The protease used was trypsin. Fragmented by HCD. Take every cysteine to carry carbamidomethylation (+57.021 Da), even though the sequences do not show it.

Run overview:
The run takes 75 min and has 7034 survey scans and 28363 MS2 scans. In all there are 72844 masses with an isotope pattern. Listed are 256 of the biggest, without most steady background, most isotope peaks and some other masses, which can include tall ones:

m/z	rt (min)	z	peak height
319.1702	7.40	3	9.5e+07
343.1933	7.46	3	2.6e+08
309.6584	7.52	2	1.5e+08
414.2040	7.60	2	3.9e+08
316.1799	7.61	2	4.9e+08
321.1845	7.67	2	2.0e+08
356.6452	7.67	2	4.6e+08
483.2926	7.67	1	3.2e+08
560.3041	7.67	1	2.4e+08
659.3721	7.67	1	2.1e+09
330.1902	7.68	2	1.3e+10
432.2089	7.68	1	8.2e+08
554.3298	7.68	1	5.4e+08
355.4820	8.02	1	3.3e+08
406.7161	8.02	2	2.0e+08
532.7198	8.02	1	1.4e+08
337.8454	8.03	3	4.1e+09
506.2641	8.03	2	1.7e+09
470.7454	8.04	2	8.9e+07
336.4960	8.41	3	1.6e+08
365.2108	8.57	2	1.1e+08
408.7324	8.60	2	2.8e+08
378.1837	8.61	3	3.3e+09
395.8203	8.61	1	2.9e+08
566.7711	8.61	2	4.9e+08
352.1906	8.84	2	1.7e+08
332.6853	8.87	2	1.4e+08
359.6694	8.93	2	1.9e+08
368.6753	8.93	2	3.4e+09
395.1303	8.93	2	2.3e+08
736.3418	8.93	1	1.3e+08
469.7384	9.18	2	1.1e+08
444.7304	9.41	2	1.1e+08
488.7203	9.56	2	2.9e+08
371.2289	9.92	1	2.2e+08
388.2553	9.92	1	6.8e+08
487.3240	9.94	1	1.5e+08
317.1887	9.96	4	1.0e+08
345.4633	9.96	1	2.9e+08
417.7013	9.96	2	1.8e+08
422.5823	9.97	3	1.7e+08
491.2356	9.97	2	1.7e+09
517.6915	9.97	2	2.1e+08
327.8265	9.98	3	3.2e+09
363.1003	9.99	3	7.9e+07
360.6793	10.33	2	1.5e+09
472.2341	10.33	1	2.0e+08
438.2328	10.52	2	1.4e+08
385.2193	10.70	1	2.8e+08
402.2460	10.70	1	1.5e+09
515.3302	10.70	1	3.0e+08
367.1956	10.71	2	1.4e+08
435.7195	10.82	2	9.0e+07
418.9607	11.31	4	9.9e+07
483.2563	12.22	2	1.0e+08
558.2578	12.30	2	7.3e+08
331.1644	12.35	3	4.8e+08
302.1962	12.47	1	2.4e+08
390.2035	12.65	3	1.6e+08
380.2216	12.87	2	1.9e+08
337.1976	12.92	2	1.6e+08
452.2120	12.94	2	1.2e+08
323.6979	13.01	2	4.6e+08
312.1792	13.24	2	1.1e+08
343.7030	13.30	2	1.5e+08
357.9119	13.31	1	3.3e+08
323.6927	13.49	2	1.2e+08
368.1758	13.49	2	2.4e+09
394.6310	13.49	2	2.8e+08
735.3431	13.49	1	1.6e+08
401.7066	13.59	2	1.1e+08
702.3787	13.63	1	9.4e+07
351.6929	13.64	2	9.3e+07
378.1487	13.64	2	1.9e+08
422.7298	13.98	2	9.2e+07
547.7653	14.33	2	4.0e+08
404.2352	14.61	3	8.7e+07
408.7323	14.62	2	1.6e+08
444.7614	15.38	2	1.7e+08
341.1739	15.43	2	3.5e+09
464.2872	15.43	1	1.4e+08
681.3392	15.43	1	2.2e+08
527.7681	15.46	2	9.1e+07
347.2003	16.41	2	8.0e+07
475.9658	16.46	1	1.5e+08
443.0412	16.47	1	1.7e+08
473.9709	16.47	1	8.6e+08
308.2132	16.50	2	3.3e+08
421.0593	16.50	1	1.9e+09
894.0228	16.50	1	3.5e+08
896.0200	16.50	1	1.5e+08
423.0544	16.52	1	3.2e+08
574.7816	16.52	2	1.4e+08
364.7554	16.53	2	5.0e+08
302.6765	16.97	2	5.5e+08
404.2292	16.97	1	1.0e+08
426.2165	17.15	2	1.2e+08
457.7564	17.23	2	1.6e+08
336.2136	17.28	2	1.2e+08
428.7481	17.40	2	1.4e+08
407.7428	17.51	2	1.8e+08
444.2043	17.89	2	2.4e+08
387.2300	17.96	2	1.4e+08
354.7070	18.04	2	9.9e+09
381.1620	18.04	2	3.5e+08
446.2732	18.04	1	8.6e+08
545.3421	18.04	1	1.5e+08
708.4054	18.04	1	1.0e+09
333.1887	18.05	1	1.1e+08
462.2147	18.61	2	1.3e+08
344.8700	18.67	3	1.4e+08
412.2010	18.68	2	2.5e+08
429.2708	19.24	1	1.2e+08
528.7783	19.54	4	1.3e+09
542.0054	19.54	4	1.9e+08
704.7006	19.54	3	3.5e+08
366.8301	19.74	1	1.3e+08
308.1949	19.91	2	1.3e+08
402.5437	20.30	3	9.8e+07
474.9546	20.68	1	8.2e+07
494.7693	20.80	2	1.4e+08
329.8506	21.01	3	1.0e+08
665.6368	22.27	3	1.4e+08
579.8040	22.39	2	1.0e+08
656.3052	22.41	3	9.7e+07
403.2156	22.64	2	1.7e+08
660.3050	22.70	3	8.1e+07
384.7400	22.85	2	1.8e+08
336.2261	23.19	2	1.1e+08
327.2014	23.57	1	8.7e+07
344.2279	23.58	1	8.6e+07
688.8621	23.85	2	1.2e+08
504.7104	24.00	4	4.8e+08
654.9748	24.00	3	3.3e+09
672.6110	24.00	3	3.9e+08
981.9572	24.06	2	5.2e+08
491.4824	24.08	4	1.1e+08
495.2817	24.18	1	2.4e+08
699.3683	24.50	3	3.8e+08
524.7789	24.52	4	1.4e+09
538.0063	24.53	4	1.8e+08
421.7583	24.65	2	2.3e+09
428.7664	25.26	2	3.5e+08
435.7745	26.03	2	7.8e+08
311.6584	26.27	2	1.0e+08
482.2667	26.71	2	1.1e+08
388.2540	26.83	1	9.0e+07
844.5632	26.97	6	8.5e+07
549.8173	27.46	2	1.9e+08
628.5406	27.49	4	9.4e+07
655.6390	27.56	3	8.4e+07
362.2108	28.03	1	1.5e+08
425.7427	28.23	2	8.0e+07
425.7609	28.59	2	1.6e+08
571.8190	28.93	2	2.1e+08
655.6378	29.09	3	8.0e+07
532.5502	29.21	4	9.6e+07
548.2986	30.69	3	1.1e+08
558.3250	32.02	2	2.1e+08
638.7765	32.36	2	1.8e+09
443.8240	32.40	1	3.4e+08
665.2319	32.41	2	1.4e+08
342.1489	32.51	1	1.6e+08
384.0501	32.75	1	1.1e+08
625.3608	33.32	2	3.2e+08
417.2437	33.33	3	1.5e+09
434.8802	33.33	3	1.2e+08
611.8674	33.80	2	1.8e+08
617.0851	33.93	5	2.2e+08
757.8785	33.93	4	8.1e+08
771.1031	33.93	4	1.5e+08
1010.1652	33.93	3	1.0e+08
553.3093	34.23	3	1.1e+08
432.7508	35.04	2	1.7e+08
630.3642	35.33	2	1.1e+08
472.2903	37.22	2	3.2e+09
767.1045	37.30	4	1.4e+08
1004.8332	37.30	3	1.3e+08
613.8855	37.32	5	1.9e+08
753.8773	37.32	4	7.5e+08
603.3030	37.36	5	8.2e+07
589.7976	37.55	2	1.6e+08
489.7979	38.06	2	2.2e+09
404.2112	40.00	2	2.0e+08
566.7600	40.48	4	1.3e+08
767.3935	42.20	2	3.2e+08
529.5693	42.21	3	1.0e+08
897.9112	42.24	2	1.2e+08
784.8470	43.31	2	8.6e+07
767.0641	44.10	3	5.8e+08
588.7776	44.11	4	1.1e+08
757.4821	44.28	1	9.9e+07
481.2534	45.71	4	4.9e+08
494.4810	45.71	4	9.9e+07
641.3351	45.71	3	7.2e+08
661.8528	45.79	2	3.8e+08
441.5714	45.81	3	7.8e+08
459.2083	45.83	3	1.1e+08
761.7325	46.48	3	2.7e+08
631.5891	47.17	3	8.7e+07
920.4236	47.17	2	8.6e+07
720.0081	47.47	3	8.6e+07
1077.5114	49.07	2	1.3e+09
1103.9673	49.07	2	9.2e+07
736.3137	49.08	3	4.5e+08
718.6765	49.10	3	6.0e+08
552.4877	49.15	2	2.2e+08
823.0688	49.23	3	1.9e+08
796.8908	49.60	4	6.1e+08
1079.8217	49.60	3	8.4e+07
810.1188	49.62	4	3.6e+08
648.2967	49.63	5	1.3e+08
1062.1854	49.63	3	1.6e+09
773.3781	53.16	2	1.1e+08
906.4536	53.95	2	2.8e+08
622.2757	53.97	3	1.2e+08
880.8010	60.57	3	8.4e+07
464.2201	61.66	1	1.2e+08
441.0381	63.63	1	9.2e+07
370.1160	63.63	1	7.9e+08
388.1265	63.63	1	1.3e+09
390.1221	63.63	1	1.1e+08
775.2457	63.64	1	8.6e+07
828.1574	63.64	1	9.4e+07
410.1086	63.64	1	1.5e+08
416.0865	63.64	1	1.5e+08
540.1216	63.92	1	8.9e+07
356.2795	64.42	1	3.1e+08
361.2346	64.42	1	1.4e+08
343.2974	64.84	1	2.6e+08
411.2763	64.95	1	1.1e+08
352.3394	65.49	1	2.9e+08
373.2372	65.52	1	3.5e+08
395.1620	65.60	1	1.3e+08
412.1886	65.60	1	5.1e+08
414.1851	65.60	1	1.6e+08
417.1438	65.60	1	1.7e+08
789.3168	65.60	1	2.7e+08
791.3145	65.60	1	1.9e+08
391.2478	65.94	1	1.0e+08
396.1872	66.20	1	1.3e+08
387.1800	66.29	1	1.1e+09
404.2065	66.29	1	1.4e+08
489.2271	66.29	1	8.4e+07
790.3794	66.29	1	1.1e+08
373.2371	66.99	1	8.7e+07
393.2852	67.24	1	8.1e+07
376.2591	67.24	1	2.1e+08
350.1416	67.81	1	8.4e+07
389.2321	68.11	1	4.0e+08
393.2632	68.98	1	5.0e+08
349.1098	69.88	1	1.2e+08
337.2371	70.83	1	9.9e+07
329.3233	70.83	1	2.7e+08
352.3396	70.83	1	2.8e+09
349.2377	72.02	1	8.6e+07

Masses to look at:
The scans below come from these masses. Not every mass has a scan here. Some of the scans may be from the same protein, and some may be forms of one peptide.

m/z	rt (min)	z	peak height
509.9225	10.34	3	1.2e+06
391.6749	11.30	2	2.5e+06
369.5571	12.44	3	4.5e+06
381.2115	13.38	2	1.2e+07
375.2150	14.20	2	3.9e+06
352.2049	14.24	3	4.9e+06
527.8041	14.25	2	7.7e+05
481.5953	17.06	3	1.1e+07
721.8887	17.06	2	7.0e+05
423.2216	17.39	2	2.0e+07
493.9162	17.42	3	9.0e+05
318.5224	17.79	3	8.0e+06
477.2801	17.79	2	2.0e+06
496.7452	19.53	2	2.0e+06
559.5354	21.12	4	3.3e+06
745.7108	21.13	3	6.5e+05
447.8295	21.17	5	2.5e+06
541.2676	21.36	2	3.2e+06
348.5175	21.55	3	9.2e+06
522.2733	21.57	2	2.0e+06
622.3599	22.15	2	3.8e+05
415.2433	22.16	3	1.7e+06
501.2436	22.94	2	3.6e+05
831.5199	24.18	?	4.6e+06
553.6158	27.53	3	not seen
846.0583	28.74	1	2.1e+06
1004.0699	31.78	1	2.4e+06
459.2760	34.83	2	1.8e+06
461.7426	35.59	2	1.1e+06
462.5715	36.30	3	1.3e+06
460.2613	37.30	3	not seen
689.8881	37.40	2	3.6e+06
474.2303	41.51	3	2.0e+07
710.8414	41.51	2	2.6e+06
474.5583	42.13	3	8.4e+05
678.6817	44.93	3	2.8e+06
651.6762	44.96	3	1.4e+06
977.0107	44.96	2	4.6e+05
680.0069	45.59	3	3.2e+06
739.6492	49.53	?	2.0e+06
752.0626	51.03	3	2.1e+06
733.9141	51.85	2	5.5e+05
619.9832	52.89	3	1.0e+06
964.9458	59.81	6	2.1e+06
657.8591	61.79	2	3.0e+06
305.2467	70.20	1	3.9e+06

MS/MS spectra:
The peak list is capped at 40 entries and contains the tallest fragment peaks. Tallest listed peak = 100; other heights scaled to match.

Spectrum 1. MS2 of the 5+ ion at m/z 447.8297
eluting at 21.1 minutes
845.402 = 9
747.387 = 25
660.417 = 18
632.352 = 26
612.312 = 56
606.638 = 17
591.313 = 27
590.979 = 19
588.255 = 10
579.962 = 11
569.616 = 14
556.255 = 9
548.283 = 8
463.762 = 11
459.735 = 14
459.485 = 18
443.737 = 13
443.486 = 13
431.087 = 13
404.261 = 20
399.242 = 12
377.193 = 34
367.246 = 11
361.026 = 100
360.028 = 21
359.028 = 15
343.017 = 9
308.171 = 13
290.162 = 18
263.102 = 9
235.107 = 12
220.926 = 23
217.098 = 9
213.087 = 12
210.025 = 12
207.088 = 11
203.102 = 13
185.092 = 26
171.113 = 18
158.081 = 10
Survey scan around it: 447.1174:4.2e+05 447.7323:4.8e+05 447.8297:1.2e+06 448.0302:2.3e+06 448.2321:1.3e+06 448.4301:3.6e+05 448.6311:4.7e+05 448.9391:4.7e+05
First choice: GLETPLRPPVHEM[Oxidation]DNETRK - 90%
Fragment ions: 612.312 (y15+++) | 404.261 (y3) | 171.113 (b2) | 579.962 (y14+++) | 588.255 (y9++)

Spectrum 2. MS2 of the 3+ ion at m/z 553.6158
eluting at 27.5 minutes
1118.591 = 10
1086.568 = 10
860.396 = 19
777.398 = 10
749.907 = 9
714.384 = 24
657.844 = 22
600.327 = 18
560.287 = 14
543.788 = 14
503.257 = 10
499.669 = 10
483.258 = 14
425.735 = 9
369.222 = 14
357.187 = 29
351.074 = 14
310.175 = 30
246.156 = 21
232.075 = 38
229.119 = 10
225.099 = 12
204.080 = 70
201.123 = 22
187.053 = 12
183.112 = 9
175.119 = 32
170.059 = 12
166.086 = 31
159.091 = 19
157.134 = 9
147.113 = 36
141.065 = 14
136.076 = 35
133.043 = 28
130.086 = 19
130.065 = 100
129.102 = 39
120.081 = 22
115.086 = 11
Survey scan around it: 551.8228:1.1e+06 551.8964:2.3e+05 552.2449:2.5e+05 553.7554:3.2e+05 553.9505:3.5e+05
First choice: CALDISGRPHLEYK - 99%
Fragment ions: 204.080 (a2) | 129.102 (y1-H2O) | 232.075 (b2) | 147.113 (y1) | 136.076 (Y immonium) | 310.175 (y2) | 133.043 (a1) | 714.384 (y12++) | 657.844 (y11++) | 130.086 (y1-NH3) | 600.327 (y10++) | 543.788 (y9++) | 1086.568 (y9) | 749.907 (y13++)

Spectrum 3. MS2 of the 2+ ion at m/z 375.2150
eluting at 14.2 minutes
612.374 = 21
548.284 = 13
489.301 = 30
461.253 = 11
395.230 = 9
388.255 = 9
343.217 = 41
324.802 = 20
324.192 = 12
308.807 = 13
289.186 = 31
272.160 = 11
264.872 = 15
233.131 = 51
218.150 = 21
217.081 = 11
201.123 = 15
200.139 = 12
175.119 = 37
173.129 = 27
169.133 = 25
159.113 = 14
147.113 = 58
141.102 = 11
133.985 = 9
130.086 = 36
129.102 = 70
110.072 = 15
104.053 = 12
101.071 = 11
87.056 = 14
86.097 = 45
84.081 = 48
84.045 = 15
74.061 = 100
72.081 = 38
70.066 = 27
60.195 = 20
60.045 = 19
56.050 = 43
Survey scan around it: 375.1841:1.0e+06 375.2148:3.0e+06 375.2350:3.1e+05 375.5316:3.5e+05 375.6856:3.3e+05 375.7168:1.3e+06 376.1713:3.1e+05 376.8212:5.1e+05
First choice: M[Oxidation]ITVAAK - 99%
Fragment ions: 74.061 (T immonium) | 129.102 (y1-H2O) | 147.113 (y1) | 233.131 (a2) | 84.081 (K-NH3 immonium) | 86.097 (L/I immonium) | 343.217 (prec-CH4SO++) | 72.081 (V immonium) | 130.086 (y1-NH3) | 289.186 (y3) | 489.301 (y5) | 218.150 (y2) | 201.123 (y2-NH3) | 104.053 (M immonium) | 200.139 (y2-H2O) | 272.160 (y3-NH3) | 388.255 (y4)

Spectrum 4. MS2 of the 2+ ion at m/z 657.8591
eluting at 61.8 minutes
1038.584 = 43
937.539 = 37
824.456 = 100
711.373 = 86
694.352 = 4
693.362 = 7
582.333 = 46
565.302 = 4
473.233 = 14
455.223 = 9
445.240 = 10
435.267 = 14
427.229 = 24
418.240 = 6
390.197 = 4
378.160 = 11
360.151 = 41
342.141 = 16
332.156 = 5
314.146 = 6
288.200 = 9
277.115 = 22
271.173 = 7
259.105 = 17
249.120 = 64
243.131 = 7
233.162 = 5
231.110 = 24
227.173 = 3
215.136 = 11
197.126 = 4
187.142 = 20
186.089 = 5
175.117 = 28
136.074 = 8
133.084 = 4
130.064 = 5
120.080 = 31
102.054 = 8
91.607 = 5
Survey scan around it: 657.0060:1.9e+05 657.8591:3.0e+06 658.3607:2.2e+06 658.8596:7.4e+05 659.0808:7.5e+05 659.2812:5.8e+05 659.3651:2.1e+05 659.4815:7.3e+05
First choice: EFTLLEFFVR[Methyl] - 30%
Fragment ions: 824.456 (y6) | 711.373 (y5) | 249.120 (a2) | 582.333 (y4) | 1038.584 (y8) | 360.151 (b3-H2O) | 937.539 (y7) | 120.080 (F immonium) | 277.115 (b2) | 187.142 (TL-CO internal) | 259.105 (b2-H2O) | 435.267 (y3) | 473.233 (b4-H2O) | 215.136 (TL internal) | 378.160 (b3) | 288.200 (y2) | 102.054 (a1) | 243.131 (LE internal) | 271.173 (y2-NH3) | 693.362 (y5-H2O) | 418.240 (y3-NH3) | 390.197 (LEF internal) | 565.302 (y4-NH3) | 694.352 (y5-NH3) | 197.126 (TL-H2O internal) | 227.173 (LL internal)

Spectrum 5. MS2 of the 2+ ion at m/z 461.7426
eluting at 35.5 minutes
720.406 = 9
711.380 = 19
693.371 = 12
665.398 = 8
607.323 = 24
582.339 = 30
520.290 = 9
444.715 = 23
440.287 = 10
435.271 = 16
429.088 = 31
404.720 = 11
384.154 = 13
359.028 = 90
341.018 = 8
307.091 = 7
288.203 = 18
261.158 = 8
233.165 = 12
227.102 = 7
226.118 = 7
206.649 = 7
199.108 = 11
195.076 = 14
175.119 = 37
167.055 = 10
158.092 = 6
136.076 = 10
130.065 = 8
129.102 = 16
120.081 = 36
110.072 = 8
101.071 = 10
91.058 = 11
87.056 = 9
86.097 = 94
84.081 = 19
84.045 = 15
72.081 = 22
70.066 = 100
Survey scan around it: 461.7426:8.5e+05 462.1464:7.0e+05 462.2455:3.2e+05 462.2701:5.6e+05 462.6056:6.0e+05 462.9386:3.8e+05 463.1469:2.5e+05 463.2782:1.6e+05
First choice: NPEFFIR - 99%
Fragment ions: 70.066 (P immonium) | 86.097 (L/I immonium) | 175.119 (y1) | 120.081 (F immonium) | 582.339 (y4) | 711.380 (y5) | 288.203 (y2) | 435.271 (y3) | 84.045 (E-H2O immonium) | 195.076 (b2-NH3) | 233.165 (FI-CO internal) | 693.371 (y5-H2O) | 404.720 (y6++) | 199.108 (PE-CO internal) | 87.056 (a1) | 261.158 (FI internal) | 227.102 (PE internal) | 158.092 (y1-NH3)

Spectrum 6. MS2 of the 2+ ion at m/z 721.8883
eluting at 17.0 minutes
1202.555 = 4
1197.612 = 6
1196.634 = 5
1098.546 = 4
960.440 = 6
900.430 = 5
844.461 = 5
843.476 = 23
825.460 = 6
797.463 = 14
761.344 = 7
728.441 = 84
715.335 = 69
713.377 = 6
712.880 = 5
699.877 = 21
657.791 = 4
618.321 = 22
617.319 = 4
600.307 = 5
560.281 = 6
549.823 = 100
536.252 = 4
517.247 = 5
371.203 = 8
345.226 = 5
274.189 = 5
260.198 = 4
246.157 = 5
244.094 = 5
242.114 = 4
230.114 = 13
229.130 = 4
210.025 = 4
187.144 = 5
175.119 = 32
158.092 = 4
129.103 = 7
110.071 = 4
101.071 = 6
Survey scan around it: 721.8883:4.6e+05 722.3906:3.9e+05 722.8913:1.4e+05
First choice: TQDVRN[Deamidated]GQVVVAR - 99%
Fragment ions: 549.823 (y10++) | 728.441 (y7) | 715.335 (b6) | 175.119 (y1) | 843.476 (y8) | 230.114 (b2) | 371.203 (DVR internal) | 1197.612 (b11) | 101.071 (Q immonium) | 713.377 (prec-NH3++) | 600.307 (b5) | 345.226 (y3) | 244.094 (QD internal) | 246.157 (y2) | 900.430 (b8) | 1196.634 (y11-NH3) | 712.880 (prec-H2O++) | 1098.546 (b10) | 158.092 (y1-NH3) | 229.130 (y2-NH3)

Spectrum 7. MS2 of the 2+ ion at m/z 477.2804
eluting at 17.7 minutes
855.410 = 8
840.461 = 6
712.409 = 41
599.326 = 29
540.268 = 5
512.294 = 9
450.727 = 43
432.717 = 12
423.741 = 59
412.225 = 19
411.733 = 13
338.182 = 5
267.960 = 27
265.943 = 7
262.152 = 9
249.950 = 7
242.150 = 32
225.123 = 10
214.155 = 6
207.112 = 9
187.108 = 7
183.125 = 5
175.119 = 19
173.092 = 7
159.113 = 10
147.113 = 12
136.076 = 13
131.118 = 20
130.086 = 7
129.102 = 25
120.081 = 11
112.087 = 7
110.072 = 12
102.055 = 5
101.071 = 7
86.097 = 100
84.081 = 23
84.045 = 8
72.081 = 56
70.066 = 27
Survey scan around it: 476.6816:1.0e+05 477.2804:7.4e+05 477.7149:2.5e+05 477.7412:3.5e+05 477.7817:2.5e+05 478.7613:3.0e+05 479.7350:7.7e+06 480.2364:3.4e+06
First choice: IQISHISR - 99%
Fragment ions: 86.097 (L/I immonium) | 712.409 (y6) | 242.150 (b2) | 599.326 (y5) | 175.119 (y1) | 412.225 (y7-NH3++) | 411.733 (y7-H2O++) | 110.072 (H immonium) | 225.123 (b2-NH3) | 512.294 (y4) | 262.152 (y2) | 84.045 (Q-NH3 immonium) | 101.071 (Q immonium) | 112.087 (R-NH3 immonium) | 840.461 (y7) | 214.155 (a2) | 338.182 (ISH internal)

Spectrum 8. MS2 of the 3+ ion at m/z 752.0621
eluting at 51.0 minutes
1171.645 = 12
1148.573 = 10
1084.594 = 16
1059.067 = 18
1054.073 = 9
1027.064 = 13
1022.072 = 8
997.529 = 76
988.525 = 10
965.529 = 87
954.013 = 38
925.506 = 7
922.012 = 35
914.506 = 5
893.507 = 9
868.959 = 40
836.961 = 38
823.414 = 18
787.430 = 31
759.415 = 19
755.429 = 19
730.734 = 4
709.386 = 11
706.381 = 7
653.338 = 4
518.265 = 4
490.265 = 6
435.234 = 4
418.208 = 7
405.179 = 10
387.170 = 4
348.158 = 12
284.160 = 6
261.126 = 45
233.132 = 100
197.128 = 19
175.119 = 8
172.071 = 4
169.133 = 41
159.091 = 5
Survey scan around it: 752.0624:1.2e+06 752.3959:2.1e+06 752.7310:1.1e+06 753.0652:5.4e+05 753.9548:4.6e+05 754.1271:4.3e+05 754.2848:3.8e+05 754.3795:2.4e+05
First choice: M[Oxidation]LSGLYGVLRPLDLM[Oxidation]QPYR - 99%
Fragment ions: 233.132 (a2) | 965.529 (y17-CH4SO++) | 997.529 (y17++) | 261.126 (b2) | 868.959 (y14++) | 954.013 (y16++) | 836.961 (y14-CH4SO++) | 922.012 (y16-CH4SO++) | 787.430 (y13++) | 197.128 (b2-CH4SO) | 759.415 (y6-CH4SO) | 755.429 (y13-CH4SO++) | 823.414 (y6) | 348.158 (b3) | 709.386 (y11++) | 405.179 (b4) | 988.525 (y17-H2O++) | 1148.573 (y9) | 893.507 (y15-CH4SO++) | 1054.073 (y18++) | 175.119 (y1) | 1022.072 (y18-CH4SO++) | 418.208 (y3-NH3) | 925.506 (y15++) | 284.160 (b3-CH4SO) | 490.265 (a5) | 387.170 (b4-H2O) | 435.234 (y3) | 518.265 (b5)

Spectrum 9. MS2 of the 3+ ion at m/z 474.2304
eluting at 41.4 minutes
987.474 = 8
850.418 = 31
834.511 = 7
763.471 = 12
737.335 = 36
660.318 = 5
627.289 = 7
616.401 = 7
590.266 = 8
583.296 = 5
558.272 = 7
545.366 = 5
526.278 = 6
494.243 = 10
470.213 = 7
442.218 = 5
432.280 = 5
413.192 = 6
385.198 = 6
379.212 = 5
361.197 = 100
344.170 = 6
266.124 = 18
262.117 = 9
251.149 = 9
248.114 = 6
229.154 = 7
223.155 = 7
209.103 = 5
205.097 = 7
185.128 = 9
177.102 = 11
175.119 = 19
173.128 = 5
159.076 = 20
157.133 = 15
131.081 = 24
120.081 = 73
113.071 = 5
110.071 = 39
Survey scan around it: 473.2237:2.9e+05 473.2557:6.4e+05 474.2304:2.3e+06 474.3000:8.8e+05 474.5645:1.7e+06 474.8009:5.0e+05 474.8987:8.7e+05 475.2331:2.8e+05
First choice: TGFGAHLFNDWR - 99%
Fragment ions: 361.197 (y2) | 120.081 (F immonium) | 110.071 (H immonium) | 737.335 (y5) | 850.418 (y6) | 131.081 (a2) | 159.076 (b2) | 175.119 (y1) | 266.124 (GAH internal) | 177.102 (GF-CO internal) | 494.243 (y7++) | 251.149 (HL internal) | 262.117 (FN internal) | 987.474 (y7) | 590.266 (y4) | 205.097 (GF internal) | 223.155 (HL-CO internal) | 558.272 (y9++) | 344.170 (y2-NH3) | 413.192 (FGAH internal) | 209.103 (AH internal) | 660.318 (y11++)
Probable co-eluting peptide: IAFAITAIK (2+, m/z 474.30): 185.128 (b2) | 432.280 (y4) | 545.366 (y5) | 616.401 (y6) | 763.471 (y7) | 834.511 (y8)

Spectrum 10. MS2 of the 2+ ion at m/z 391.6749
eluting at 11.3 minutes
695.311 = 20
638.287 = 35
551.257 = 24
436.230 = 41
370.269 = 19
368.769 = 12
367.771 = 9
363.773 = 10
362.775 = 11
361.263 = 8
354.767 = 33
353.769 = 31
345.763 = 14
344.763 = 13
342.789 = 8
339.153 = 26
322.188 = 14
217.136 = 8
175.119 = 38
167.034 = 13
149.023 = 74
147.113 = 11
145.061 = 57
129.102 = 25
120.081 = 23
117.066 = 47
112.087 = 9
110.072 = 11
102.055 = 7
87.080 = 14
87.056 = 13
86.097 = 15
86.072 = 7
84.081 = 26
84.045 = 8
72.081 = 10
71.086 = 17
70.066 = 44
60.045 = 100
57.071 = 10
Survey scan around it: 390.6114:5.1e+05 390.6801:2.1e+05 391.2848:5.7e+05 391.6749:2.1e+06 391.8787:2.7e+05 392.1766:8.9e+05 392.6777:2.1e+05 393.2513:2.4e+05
First choice: SGSDNFR - 99%
Fragment ions: 60.045 (a1) | 145.061 (b2) | 117.066 (a2) | 436.230 (y3) | 175.119 (y1) | 638.287 (y5) | 339.153 (y6-H2O++) | 551.257 (y4) | 120.081 (F immonium) | 695.311 (y6) | 322.188 (y2) | 87.056 (N immonium) | 112.087 (R-NH3 immonium)

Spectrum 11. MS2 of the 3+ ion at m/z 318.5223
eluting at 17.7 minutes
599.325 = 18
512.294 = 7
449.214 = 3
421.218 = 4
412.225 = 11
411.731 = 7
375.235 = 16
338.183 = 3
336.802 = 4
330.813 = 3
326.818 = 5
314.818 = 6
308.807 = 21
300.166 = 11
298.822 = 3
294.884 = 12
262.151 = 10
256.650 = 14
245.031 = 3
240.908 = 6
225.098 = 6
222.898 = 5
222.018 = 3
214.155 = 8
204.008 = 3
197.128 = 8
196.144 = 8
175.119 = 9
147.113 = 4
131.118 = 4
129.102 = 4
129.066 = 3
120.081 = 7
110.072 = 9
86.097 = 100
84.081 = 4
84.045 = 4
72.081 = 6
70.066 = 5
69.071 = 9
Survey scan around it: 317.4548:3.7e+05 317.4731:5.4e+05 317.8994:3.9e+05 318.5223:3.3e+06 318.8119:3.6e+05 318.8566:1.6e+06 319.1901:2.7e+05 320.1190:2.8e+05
Same neutral mass as scan 7, at another charge and at about the same time. Shared peaks include that scan's y1, y2, y4 and y5.
First choice: IQISHISR - 99%
Fragment ions: 86.097 (L/I immonium) | 599.325 (y5) | 375.235 (y3) | 256.650 (y4++) | 412.225 (y7-NH3++) | 300.166 (y5++) | 262.151 (y2) | 110.072 (H immonium) | 175.119 (y1) | 214.155 (a2) | 512.294 (y4) | 411.731 (y7-H2O++) | 225.098 (SH internal) | 84.045 (Q-NH3 immonium) | 338.183 (ISH internal)

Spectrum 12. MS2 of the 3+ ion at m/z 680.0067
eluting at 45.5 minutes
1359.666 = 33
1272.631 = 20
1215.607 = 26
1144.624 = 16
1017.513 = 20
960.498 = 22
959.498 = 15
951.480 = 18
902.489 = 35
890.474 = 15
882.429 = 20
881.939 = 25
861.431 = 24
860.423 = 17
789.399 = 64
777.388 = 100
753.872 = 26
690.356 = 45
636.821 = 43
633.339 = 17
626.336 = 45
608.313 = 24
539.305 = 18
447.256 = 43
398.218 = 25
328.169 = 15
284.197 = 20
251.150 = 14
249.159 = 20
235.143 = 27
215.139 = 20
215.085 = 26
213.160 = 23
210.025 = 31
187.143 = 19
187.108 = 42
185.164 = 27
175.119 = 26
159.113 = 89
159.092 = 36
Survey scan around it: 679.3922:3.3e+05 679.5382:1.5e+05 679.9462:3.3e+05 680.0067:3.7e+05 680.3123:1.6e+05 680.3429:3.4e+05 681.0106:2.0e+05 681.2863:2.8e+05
First choice: SVMTLFSGPTDIYSHQVR - 99%
Fragment ions: 159.113 (a2) | 789.399 (y6) | 626.336 (y5) | 636.821 (y11++) | 187.108 (b2) | 902.489 (y7) | 1359.666 (y12) | 753.872 (y13++) | 175.119 (y1) | 1215.607 (y10) | 608.313 (y10++) | 1017.513 (y8) | 1272.631 (y11) | 215.139 (TL internal) | 187.143 (TL-CO internal) | 539.305 (y4)

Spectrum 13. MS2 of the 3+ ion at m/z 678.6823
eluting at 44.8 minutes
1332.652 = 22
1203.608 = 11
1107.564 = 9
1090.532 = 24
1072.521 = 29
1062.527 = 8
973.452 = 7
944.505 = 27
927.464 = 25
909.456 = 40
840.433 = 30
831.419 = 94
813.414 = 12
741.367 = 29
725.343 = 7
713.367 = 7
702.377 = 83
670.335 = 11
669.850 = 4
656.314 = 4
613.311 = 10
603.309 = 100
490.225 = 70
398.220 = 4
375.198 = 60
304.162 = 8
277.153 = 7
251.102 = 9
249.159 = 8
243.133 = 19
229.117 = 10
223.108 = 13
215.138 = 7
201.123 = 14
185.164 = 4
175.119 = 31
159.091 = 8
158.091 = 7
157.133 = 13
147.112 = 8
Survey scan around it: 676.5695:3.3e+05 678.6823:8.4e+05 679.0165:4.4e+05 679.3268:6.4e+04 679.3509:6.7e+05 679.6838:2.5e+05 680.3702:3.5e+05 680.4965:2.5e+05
First choice: ALYQHGAVSYIEVLDAER - 99%
Fragment ions: 603.309 (y5) | 831.419 (y7) | 702.377 (y6) | 490.225 (y4) | 375.198 (y3) | 909.456 (b9-H2O) | 175.119 (y1) | 840.433 (b8) | 1072.521 (b10-H2O) | 741.367 (b7) | 944.505 (y8) | 927.464 (b9) | 1090.532 (b10) | 1332.652 (b12) | 243.133 (IE internal) | 201.123 (EV-CO internal) | 157.133 (a2) | 223.108 (SY-CO internal) | 813.414 (y7-H2O) | 1203.608 (b11) | 670.335 (b6) | 229.117 (EV internal) | 613.311 (b5) | 251.102 (SY internal) | 1107.564 (y9) | 304.162 (y2) | 249.159 (LY-CO internal) | 713.367 (a7) | 215.138 (IE-CO internal) | 158.091 (y1-NH3) | 277.153 (LY internal)

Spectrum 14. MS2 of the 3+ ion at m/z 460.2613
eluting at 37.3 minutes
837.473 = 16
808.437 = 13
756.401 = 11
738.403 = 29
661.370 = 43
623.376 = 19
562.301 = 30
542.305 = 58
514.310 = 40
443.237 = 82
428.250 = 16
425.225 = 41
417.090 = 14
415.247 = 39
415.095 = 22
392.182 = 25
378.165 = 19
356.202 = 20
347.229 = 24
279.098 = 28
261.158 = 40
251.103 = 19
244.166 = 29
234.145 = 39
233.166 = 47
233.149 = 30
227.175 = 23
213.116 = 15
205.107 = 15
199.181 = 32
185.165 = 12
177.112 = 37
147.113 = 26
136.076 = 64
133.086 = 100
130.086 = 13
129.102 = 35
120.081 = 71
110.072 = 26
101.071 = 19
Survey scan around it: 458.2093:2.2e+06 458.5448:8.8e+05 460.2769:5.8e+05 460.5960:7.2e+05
First choice: RAQSVVDYLISK - 99%
Fragment ions: 443.237 (b4) | 136.076 (Y immonium) | 542.305 (b5) | 425.225 (b4-H2O) | 514.310 (a5) | 234.145 (y2) | 129.102 (y1-H2O) | 738.403 (y6) | 147.113 (y1) | 392.182 (DYL internal) | 347.229 (y3) | 356.202 (b3) | 378.165 (VDY internal) | 101.071 (Q immonium) | 623.376 (y5) | 837.473 (y7) | 213.116 (b4-H2O++) | 130.086 (y1-NH3) | 756.401 (b7)

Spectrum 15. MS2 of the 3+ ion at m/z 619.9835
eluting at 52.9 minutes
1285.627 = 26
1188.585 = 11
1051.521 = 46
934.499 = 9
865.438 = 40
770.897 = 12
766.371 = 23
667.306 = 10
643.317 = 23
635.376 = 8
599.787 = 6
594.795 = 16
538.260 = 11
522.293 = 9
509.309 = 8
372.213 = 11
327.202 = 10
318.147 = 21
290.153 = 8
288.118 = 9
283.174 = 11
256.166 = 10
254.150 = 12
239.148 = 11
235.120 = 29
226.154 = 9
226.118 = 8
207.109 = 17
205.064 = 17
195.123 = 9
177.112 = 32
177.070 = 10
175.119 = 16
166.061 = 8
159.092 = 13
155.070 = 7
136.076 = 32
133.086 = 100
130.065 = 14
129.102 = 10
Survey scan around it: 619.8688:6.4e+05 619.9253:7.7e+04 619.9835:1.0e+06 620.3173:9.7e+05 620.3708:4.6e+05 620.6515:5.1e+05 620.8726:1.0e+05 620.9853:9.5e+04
First choice: M[Oxidation]GIAALPHWVVESFER - 99%
Fragment ions: 1051.521 (y8) | 865.438 (y7) | 235.120 (PH internal) | 1285.627 (y10) | 643.317 (y10++) | 766.371 (y6) | 318.147 (b3) | 205.064 (b2) | 175.119 (y1) | 594.795 (y9++) | 159.092 (W immonium) | 770.897 (y13++) | 254.150 (b3-CH4SO) | 1188.585 (y9) | 538.260 (y4) | 177.070 (a2) | 256.166 (IAA internal) | 667.306 (y5) | 226.118 (y3++) | 509.309 (b6-CH4SO) | 290.153 (a3)

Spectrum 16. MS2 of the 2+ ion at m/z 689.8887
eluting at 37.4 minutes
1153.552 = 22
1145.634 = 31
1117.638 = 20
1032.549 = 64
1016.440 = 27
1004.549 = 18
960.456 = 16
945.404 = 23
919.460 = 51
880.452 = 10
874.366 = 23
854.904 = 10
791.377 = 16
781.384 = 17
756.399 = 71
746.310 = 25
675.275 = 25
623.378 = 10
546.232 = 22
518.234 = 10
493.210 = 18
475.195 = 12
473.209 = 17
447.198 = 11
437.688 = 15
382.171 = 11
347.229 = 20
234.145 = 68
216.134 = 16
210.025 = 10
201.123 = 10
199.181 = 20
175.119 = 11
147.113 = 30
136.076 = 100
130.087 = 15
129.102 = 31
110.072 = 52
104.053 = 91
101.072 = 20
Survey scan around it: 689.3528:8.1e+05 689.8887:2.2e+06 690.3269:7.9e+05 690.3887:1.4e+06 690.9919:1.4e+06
The same neutral mass as scan 14, at another charge and at about the same time. Recurring here: scan 14's b7, y1, y2, y3 and y5.
First choice: RAQSVVDYLISK - 90%
Fragment ions: 136.076 (Y immonium) | 756.399 (b7) | 234.145 (y2) | 1032.549 (b9) | 919.460 (b8) | 1145.634 (b10) | 129.102 (y1-H2O) | 147.113 (y1) | 101.072 (Q immonium) | 347.229 (y3) | 1117.638 (a10) | 1004.549 (a9) | 216.134 (y2-H2O) | 130.087 (y1-NH3) | 623.378 (y5) | 201.123 (IS internal)

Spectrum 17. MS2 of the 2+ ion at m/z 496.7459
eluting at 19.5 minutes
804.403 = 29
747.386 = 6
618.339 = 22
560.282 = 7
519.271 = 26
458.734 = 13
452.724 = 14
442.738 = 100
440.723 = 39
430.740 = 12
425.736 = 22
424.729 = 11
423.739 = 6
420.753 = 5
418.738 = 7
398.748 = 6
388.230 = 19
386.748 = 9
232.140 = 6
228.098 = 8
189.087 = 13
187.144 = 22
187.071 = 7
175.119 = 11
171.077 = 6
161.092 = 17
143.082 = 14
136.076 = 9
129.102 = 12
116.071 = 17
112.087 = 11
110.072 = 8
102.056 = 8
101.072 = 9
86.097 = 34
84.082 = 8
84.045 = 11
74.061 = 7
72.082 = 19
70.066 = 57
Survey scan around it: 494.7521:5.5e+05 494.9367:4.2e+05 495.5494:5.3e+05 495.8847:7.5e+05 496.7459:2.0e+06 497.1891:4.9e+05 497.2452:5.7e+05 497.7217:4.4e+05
First choice: STGEVMGVGR - 99%
Fragment ions: 804.403 (y8) | 519.271 (y5) | 618.339 (y6) | 388.230 (y4) | 72.082 (V immonium) | 161.092 (a2) | 189.087 (b2) | 175.119 (y1) | 112.087 (R-NH3 immonium) | 84.045 (E-H2O immonium) | 102.056 (E immonium) | 228.098 (b3-H2O) | 74.061 (T immonium) | 232.140 (y2) | 747.386 (y7) | 171.077 (b2-H2O)

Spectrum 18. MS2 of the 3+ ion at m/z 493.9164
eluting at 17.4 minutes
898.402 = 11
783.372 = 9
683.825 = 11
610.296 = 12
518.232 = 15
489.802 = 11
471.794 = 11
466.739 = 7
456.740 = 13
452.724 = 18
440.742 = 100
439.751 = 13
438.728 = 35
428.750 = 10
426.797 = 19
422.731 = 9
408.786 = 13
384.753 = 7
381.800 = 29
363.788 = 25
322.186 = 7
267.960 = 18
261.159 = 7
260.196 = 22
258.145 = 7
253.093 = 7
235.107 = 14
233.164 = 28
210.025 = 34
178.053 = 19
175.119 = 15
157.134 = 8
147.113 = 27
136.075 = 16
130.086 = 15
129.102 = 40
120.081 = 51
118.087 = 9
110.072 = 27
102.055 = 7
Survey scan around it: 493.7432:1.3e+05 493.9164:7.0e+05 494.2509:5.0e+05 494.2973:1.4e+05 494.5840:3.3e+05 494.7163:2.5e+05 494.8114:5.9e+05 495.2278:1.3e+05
First choice: LFALHDHNEQQK - 99%
Fragment ions: 120.081 (F immonium) | 129.102 (y1-H2O) | 233.164 (a2) | 147.113 (y1) | 110.072 (H immonium) | 130.086 (y1-NH3) | 518.232 (y8++) | 610.296 (y10++) | 898.402 (y7) | 683.825 (y11++) | 783.372 (y6) | 258.145 (y2-NH3) | 322.186 (ALH internal) | 102.055 (E immonium) | 261.159 (b2)

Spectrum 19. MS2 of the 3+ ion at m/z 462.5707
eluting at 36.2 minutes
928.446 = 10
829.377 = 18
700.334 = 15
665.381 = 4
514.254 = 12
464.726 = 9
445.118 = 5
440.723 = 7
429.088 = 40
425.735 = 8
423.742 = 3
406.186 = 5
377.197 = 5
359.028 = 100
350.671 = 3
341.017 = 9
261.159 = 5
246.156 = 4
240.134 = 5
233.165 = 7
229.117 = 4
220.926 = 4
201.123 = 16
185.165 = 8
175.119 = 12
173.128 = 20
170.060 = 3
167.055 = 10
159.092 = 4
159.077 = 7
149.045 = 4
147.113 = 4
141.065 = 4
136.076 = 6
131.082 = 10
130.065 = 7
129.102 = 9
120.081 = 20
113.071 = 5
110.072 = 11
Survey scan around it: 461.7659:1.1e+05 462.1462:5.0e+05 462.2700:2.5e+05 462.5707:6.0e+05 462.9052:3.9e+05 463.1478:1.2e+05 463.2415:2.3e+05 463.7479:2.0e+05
First choice: GTVSLVEWHMAR - 99%
Fragment ions: 829.377 (y6) | 700.334 (y5) | 514.254 (y4) | 175.119 (y1) | 110.072 (H immonium) | 928.446 (y7) | 131.082 (a2) | 464.726 (y7++) | 159.077 (b2) | 240.134 (b3-H2O) | 377.197 (y3) | 406.186 (y6-H2O++) | 246.156 (y2) | 159.092 (W immonium) | 141.065 (b2-H2O) | 350.671 (y5++)

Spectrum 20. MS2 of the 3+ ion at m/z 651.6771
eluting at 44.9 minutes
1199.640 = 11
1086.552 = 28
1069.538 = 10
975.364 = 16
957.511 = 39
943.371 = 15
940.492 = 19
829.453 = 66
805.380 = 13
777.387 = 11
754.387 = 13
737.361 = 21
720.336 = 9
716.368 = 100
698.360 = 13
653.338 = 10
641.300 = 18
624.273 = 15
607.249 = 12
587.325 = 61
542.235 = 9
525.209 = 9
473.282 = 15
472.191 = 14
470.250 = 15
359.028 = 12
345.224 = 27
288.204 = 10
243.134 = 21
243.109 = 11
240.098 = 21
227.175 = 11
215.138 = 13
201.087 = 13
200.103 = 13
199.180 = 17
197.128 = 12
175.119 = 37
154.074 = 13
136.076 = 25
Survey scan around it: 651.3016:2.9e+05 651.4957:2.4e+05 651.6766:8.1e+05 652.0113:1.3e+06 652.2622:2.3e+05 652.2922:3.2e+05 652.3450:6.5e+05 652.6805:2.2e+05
First choice: GNNQQVLLEQLENQGIR - 99%
Fragment ions: 716.368 (y6) | 829.453 (y7) | 587.325 (y5) | 957.511 (y8) | 175.119 (y1) | 1086.552 (y9) | 345.224 (y3) | 243.134 (LE internal) | 737.361 (b7-NH3) | 940.492 (y8-NH3) | 641.300 (b6) | 199.180 (LL-CO internal) | 473.282 (y4) | 624.273 (b6-NH3) | 470.250 (y8-H2O++) | 754.387 (b7) | 215.138 (LE-CO internal) | 698.360 (y6-H2O) | 227.175 (LL internal) | 243.109 (NQ internal) | 1199.640 (y10) | 288.204 (y2) | 525.209 (b5-NH3) | 542.235 (b5)

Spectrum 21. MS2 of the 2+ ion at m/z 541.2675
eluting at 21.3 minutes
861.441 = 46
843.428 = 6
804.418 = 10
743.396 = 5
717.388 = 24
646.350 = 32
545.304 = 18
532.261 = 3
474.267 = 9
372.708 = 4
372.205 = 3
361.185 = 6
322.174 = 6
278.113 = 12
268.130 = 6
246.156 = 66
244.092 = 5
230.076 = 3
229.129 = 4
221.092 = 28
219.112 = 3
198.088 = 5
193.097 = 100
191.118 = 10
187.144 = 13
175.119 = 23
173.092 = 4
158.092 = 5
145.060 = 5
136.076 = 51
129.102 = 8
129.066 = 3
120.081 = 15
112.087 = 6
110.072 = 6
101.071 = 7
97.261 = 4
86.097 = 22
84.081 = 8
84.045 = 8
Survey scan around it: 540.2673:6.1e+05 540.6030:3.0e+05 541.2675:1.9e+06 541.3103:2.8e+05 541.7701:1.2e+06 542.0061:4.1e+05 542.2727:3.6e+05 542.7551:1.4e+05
First choice: GYGSATALDAR - 99%
Fragment ions: 193.097 (a2) | 246.156 (y2) | 136.076 (Y immonium) | 861.441 (y9) | 646.350 (y6) | 221.092 (b2) | 717.388 (y7) | 175.119 (y1) | 86.097 (L/I immonium) | 545.304 (y5) | 278.113 (b3) | 804.418 (y8) | 474.267 (y4) | 361.185 (y3) | 112.087 (R-NH3 immonium) | 843.428 (y9-H2O) | 145.060 (GS internal) | 158.092 (y1-NH3) | 173.092 (AT internal) | 229.129 (y2-NH3) | 532.261 (prec-H2O++)

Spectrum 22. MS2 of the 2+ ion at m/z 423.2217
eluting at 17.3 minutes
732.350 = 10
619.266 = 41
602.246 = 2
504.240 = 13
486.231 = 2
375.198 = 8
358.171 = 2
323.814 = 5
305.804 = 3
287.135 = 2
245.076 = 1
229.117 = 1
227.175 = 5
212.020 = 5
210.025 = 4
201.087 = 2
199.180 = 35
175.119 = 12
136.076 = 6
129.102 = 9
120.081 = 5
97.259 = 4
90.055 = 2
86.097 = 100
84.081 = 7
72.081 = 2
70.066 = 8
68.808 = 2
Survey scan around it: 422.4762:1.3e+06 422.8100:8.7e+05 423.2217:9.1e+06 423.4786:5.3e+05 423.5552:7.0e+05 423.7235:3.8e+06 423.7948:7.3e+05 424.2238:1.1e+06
First choice: ILDEAER - 80% / LLDEAER - 20%
Fragment ions (first sequence): 86.097 (L/I immonium) | 619.266 (y5) | 199.180 (a2) | 504.240 (y4) | 175.119 (y1) | 732.350 (y6) | 375.198 (y3) | 227.175 (b2) | 602.246 (y5-NH3) | 486.231 (y4-H2O) | 358.171 (y3-NH3) | 201.087 (EA internal) | 287.135 (y2-NH3) | 229.117 (LD internal) | 245.076 (DE internal)

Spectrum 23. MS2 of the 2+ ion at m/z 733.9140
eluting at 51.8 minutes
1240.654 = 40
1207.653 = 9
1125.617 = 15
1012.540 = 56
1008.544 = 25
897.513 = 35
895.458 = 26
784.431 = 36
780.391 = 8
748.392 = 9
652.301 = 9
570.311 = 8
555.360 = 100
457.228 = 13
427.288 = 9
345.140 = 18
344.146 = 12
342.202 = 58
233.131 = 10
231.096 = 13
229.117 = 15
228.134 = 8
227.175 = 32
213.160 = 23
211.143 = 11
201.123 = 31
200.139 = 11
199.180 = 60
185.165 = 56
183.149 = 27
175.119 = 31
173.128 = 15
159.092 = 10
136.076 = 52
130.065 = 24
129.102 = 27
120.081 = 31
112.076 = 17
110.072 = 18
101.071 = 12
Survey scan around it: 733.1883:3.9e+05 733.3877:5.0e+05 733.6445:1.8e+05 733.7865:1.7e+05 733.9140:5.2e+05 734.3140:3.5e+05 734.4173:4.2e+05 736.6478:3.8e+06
First choice: LLDIDLNDPLAVR - 99%
Fragment ions: 555.360 (y5) | 199.180 (a2) | 342.202 (b3) | 1012.540 (y9) | 1240.654 (y11) | 784.431 (y7) | 897.513 (y8) | 227.175 (b2) | 201.123 (LD-CO internal) | 175.119 (y1) | 183.149 (PL-CO internal) | 229.117 (LD internal) | 1125.617 (y10) | 457.228 (LDID internal) | 344.146 (DID internal) | 211.143 (PL internal) | 200.139 (LN-CO internal) | 228.134 (LN internal) | 570.311 (b5)

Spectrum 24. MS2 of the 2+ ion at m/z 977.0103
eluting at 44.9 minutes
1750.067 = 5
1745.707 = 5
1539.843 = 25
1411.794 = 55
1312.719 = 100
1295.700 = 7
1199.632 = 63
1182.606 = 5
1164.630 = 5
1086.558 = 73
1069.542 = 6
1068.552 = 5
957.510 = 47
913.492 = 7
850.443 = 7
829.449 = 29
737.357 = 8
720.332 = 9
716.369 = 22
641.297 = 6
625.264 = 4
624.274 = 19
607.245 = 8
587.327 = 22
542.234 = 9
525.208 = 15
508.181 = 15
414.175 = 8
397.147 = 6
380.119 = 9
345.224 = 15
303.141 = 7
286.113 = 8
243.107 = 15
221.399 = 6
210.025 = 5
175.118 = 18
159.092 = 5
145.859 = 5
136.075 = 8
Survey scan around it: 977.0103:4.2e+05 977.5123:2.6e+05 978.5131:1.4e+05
The same neutral mass as scan 20, at another charge and at about the same time. Shared peaks include scan 20's y1, y3, y5, y6, y7, y8, y9 and y10.
First choice: GNNQQVLLEQLENQGIR - 99%
Fragment ions: 1312.719 (y11) | 1086.558 (y9) | 1199.632 (y10) | 1411.794 (y12) | 957.510 (y8) | 829.449 (y7) | 1539.843 (y13) | 716.369 (y6) | 587.327 (y5) | 624.274 (b6-NH3) | 175.118 (y1) | 243.107 (NQ internal) | 345.224 (y3) | 525.208 (b5-NH3) | 542.234 (b5) | 737.357 (b7-NH3) | 286.113 (b3) | 414.175 (b4) | 1295.700 (y11-NH3) | 850.443 (b8-NH3) | 397.147 (b4-NH3) | 641.297 (b6) | 1069.542 (y9-NH3) | 1068.552 (y9-H2O) | 1182.606 (y10-NH3)

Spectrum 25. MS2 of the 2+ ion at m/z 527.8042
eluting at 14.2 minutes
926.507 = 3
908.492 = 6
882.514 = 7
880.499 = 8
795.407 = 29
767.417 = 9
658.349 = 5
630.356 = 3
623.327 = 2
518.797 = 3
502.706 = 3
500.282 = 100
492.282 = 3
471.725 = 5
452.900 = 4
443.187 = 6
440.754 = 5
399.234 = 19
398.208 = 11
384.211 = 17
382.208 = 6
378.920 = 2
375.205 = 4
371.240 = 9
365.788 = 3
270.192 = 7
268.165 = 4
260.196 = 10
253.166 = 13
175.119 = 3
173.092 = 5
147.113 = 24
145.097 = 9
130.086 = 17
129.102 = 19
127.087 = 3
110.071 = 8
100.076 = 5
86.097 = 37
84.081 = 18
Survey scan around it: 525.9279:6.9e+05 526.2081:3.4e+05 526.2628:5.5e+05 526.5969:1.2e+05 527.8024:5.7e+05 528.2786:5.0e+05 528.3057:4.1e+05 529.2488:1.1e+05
First choice: ATSLREHIK - 99%
Fragment ions: 86.097 (L/I immonium) | 795.407 (b7) | 147.113 (y1) | 399.234 (LRE internal) | 129.102 (y1-H2O) | 84.081 (K-NH3 immonium) | 130.086 (y1-NH3) | 398.208 (b7++) | 260.196 (y2) | 145.097 (a2) | 767.417 (a7) | 110.071 (H immonium) | 880.499 (a8) | 882.514 (y7) | 908.492 (b8) | 658.349 (b6) | 173.092 (b2) | 518.797 (prec-H2O++) | 630.356 (a6) | 492.282 (y8++)

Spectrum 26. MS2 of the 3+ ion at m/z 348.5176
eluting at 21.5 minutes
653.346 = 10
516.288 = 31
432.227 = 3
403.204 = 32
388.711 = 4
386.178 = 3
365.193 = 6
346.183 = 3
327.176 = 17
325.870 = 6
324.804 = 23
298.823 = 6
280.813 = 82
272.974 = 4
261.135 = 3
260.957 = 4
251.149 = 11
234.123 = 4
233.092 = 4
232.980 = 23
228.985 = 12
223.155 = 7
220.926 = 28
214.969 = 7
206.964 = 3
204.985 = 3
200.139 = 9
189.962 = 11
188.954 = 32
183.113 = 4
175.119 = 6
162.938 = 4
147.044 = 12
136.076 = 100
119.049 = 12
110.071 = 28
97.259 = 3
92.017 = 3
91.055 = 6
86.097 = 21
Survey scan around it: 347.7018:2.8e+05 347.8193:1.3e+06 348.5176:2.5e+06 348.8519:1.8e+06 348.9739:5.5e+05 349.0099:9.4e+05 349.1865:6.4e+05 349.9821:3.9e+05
First choice: YNLHLGGNR - 99%
Fragment ions: 136.076 (Y immonium) | 403.204 (y4) | 516.288 (y5) | 110.071 (H immonium) | 86.097 (L/I immonium) | 327.176 (y6++) | 251.149 (LH internal) | 653.346 (y6) | 223.155 (LH-CO internal) | 175.119 (y1) | 365.193 (NLH internal) | 432.227 (y8-NH3++) | 346.183 (y3) | 386.178 (y4-NH3)

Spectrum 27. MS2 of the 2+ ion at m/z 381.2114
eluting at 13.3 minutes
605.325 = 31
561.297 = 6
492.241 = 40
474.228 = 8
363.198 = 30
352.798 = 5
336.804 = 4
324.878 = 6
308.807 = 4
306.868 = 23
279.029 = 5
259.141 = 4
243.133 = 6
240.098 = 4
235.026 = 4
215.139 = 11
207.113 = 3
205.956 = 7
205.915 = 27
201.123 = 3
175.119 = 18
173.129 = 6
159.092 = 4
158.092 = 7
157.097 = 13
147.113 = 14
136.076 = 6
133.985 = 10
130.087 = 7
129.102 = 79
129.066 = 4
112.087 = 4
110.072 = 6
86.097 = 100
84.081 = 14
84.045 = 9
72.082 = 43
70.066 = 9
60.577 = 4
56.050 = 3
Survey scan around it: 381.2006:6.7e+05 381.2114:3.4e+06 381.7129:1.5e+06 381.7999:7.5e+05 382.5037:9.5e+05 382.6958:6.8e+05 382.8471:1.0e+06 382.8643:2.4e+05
First choice: GVIESTR - 95%
Fragment ions: 86.097 (L/I immonium) | 129.102 (a2) | 72.082 (V immonium) | 492.241 (y4) | 605.325 (y5) | 363.198 (y3) | 175.119 (y1) | 157.097 (b2) | 215.139 (IE-CO internal) | 84.045 (E-H2O immonium) | 474.228 (y4-H2O) | 158.092 (y1-NH3) | 243.133 (IE internal) | 112.087 (R-NH3 immonium) | 259.141 (y2-NH3)

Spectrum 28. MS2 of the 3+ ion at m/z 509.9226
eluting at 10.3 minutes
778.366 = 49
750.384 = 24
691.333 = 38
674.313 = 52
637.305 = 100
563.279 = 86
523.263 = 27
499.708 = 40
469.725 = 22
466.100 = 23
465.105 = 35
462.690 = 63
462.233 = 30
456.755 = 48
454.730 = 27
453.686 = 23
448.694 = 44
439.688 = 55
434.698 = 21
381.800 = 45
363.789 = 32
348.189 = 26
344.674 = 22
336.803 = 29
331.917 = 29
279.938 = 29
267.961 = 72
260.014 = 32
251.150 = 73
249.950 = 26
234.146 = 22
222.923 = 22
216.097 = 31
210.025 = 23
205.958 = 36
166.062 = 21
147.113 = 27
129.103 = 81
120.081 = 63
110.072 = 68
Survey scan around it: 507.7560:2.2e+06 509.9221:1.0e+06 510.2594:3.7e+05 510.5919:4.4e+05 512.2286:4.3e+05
First choice: LHSQGNLSQTNNSK - 99%
Fragment ions: 637.305 (b6) | 563.279 (y5) | 129.103 (y1-H2O) | 251.150 (b2) | 110.072 (H immonium) | 674.313 (y6-NH3) | 778.366 (y7) | 691.333 (y6) | 462.233 (y4) | 147.113 (y1) | 523.263 (b5) | 348.189 (y3) | 750.384 (b7) | 234.146 (y2)

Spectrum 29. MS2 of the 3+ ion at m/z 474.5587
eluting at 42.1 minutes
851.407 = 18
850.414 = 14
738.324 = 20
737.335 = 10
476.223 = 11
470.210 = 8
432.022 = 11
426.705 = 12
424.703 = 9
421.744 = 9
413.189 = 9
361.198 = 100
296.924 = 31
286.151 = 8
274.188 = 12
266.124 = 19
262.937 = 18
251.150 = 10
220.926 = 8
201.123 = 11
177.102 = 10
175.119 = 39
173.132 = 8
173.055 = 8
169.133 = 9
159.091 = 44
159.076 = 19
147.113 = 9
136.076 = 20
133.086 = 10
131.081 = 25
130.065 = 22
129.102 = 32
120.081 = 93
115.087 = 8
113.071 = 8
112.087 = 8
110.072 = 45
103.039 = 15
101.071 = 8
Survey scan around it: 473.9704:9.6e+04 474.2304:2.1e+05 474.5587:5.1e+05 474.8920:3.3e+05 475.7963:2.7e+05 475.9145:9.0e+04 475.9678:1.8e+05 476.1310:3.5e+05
Relative to scan 9, this peptide measures about 0.98 Da heavier. Recurring here: that scan's b2, y1 and y2. Moved by the same mass: that scan's y5 to 738.324, y6 to 851.407.
First choice: TGFGAHLFN[Deamidated]DWR - 90%
Fragment ions: 361.198 (y2) | 120.081 (F immonium) | 110.072 (H immonium) | 159.091 (W immonium) | 175.119 (y1) | 131.081 (a2) | 738.324 (y5) | 266.124 (GAH internal) | 159.076 (b2) | 851.407 (y6) | 476.223 (y3) | 251.150 (HL internal) | 112.087 (R-NH3 immonium)

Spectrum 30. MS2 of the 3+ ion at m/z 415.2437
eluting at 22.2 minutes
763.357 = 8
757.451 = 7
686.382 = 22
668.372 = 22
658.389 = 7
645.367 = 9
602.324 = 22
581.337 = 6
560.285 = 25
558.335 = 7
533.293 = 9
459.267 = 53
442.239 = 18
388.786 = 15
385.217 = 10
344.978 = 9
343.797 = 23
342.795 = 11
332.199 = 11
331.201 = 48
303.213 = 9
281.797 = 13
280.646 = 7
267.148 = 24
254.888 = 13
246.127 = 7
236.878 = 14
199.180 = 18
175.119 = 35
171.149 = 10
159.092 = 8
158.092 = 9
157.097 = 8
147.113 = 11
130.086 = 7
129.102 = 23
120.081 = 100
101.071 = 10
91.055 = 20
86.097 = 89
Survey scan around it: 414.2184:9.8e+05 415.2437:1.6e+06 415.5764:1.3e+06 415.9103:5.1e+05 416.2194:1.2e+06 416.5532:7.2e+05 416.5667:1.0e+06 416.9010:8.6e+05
First choice: IRDLTSVQGVR - 99%
Fragment ions: 86.097 (L/I immonium) | 459.267 (y4) | 175.119 (y1) | 668.372 (b6-H2O) | 686.382 (b6) | 442.239 (y4-NH3) | 101.071 (Q immonium) | 385.217 (b3) | 158.092 (y1-NH3) | 645.367 (y6) | 658.389 (a6) | 558.335 (y5) | 581.337 (b5-H2O)

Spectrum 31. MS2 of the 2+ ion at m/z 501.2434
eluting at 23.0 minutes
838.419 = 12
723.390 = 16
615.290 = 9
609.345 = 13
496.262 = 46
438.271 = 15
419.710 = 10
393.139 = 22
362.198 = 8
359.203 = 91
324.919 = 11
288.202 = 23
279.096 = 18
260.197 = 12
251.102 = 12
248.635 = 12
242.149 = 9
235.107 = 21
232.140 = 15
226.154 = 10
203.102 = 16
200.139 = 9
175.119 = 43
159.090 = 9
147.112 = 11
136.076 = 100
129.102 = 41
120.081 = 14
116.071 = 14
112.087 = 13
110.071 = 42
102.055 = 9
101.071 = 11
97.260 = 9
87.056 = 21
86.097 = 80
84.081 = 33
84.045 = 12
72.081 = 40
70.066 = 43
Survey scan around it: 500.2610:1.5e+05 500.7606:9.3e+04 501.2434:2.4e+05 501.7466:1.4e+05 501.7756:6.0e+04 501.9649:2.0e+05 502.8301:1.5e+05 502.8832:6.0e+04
First choice: YDNLHPSR - 99%
Fragment ions: 136.076 (Y immonium) | 359.203 (y3) | 86.097 (L/I immonium) | 496.262 (y4) | 175.119 (y1) | 70.066 (P immonium) | 110.071 (H immonium) | 393.139 (b3) | 87.056 (N immonium) | 279.096 (b2) | 723.390 (y6) | 112.087 (R-NH3 immonium) | 609.345 (y5) | 251.102 (a2) | 248.635 (y4++) | 838.419 (y7) | 419.710 (y7++) | 362.198 (y6++)

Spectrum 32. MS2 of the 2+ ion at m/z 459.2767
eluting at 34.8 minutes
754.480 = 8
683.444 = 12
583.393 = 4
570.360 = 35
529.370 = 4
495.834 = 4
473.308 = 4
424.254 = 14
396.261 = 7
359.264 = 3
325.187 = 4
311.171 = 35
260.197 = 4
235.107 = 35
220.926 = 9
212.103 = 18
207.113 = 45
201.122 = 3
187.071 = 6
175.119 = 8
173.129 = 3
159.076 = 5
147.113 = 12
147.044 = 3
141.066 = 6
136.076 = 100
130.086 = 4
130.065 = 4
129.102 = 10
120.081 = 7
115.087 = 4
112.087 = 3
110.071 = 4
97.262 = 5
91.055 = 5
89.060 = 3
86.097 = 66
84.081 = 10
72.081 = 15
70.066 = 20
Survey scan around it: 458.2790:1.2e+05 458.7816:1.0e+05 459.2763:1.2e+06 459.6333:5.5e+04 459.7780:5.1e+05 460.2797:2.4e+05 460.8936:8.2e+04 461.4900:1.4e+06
First choice: YALPNVIK - 99%
Fragment ions: 136.076 (Y immonium) | 86.097 (L/I immonium) | 207.113 (a2) | 570.360 (y5) | 235.107 (b2) | 311.171 (PNV internal) | 70.066 (P immonium) | 212.103 (PN internal) | 72.081 (V immonium) | 424.254 (LPNV internal) | 683.444 (y6) | 147.113 (y1) | 129.102 (y1-H2O) | 84.081 (K-NH3 immonium) | 754.480 (y7) | 260.197 (y2) | 130.086 (y1-NH3) | 473.308 (y4) | 325.187 (LPN internal) | 359.264 (y3)

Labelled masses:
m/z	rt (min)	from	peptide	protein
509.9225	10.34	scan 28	LHSQGNLSQTNNSK	-
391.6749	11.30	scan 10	SGSDNFR	-
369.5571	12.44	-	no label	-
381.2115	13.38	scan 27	GVIESTR	-
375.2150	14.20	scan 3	M[Oxidation]ITVAAK	-
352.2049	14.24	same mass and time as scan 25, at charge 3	ATSLREHIK	-
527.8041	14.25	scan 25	ATSLREHIK	-
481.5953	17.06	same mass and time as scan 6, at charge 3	TQDVRN[Deamidated]GQVVVAR	-
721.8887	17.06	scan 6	TQDVRN[Deamidated]GQVVVAR	-
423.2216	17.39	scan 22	ILDEAER (I or L uncertain)	CCT2
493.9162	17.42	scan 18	LFALHDHNEQQK	-
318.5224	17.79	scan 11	IQISHISR	-
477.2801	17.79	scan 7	IQISHISR	-
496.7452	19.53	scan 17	STGEVMGVGR	-
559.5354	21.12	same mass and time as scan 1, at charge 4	GLETPLRPPVHEM[Oxidation]DNETRK	-
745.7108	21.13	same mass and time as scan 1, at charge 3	GLETPLRPPVHEM[Oxidation]DNETRK	-
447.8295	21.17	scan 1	GLETPLRPPVHEM[Oxidation]DNETRK	-
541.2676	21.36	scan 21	GYGSATALDAR	-
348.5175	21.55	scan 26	YNLHLGGNR	-
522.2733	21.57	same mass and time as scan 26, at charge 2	YNLHLGGNR	-
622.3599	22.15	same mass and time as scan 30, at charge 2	IRDLTSVQGVR	-
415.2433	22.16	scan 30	IRDLTSVQGVR	-
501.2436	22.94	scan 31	YDNLHPSR	-
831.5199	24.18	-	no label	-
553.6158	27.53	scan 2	CALDISGRPHLEYK	-
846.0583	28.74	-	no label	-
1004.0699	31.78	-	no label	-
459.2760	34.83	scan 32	YALPNVIK	-
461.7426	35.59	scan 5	NPEFFIR	-
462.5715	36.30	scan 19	GTVSLVEWHMAR	-
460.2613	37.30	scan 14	RAQSVVDYLISK	-
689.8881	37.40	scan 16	RAQSVVDYLISK	-
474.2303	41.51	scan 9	TGFGAHLFNDWR	-
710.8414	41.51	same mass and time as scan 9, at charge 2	TGFGAHLFNDWR	-
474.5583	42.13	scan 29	TGFGAHLFN[Deamidated]DWR	-
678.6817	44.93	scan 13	ALYQHGAVSYIEVLDAER	-
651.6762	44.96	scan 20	GNNQQVLLEQLENQGIR	-
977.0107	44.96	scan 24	GNNQQVLLEQLENQGIR	-
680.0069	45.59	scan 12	SVMTLFSGPTDIYSHQVR	-
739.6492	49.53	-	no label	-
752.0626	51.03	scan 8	M[Oxidation]LSGLYGVLRPLDLM[Oxidation]QPYR	-
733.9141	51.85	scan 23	LLDIDLNDPLAVR	-
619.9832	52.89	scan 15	M[Oxidation]GIAALPHWVVESFER	-
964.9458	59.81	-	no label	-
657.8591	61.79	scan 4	EFTLLEFFVR[Methyl] (only a guess)	-
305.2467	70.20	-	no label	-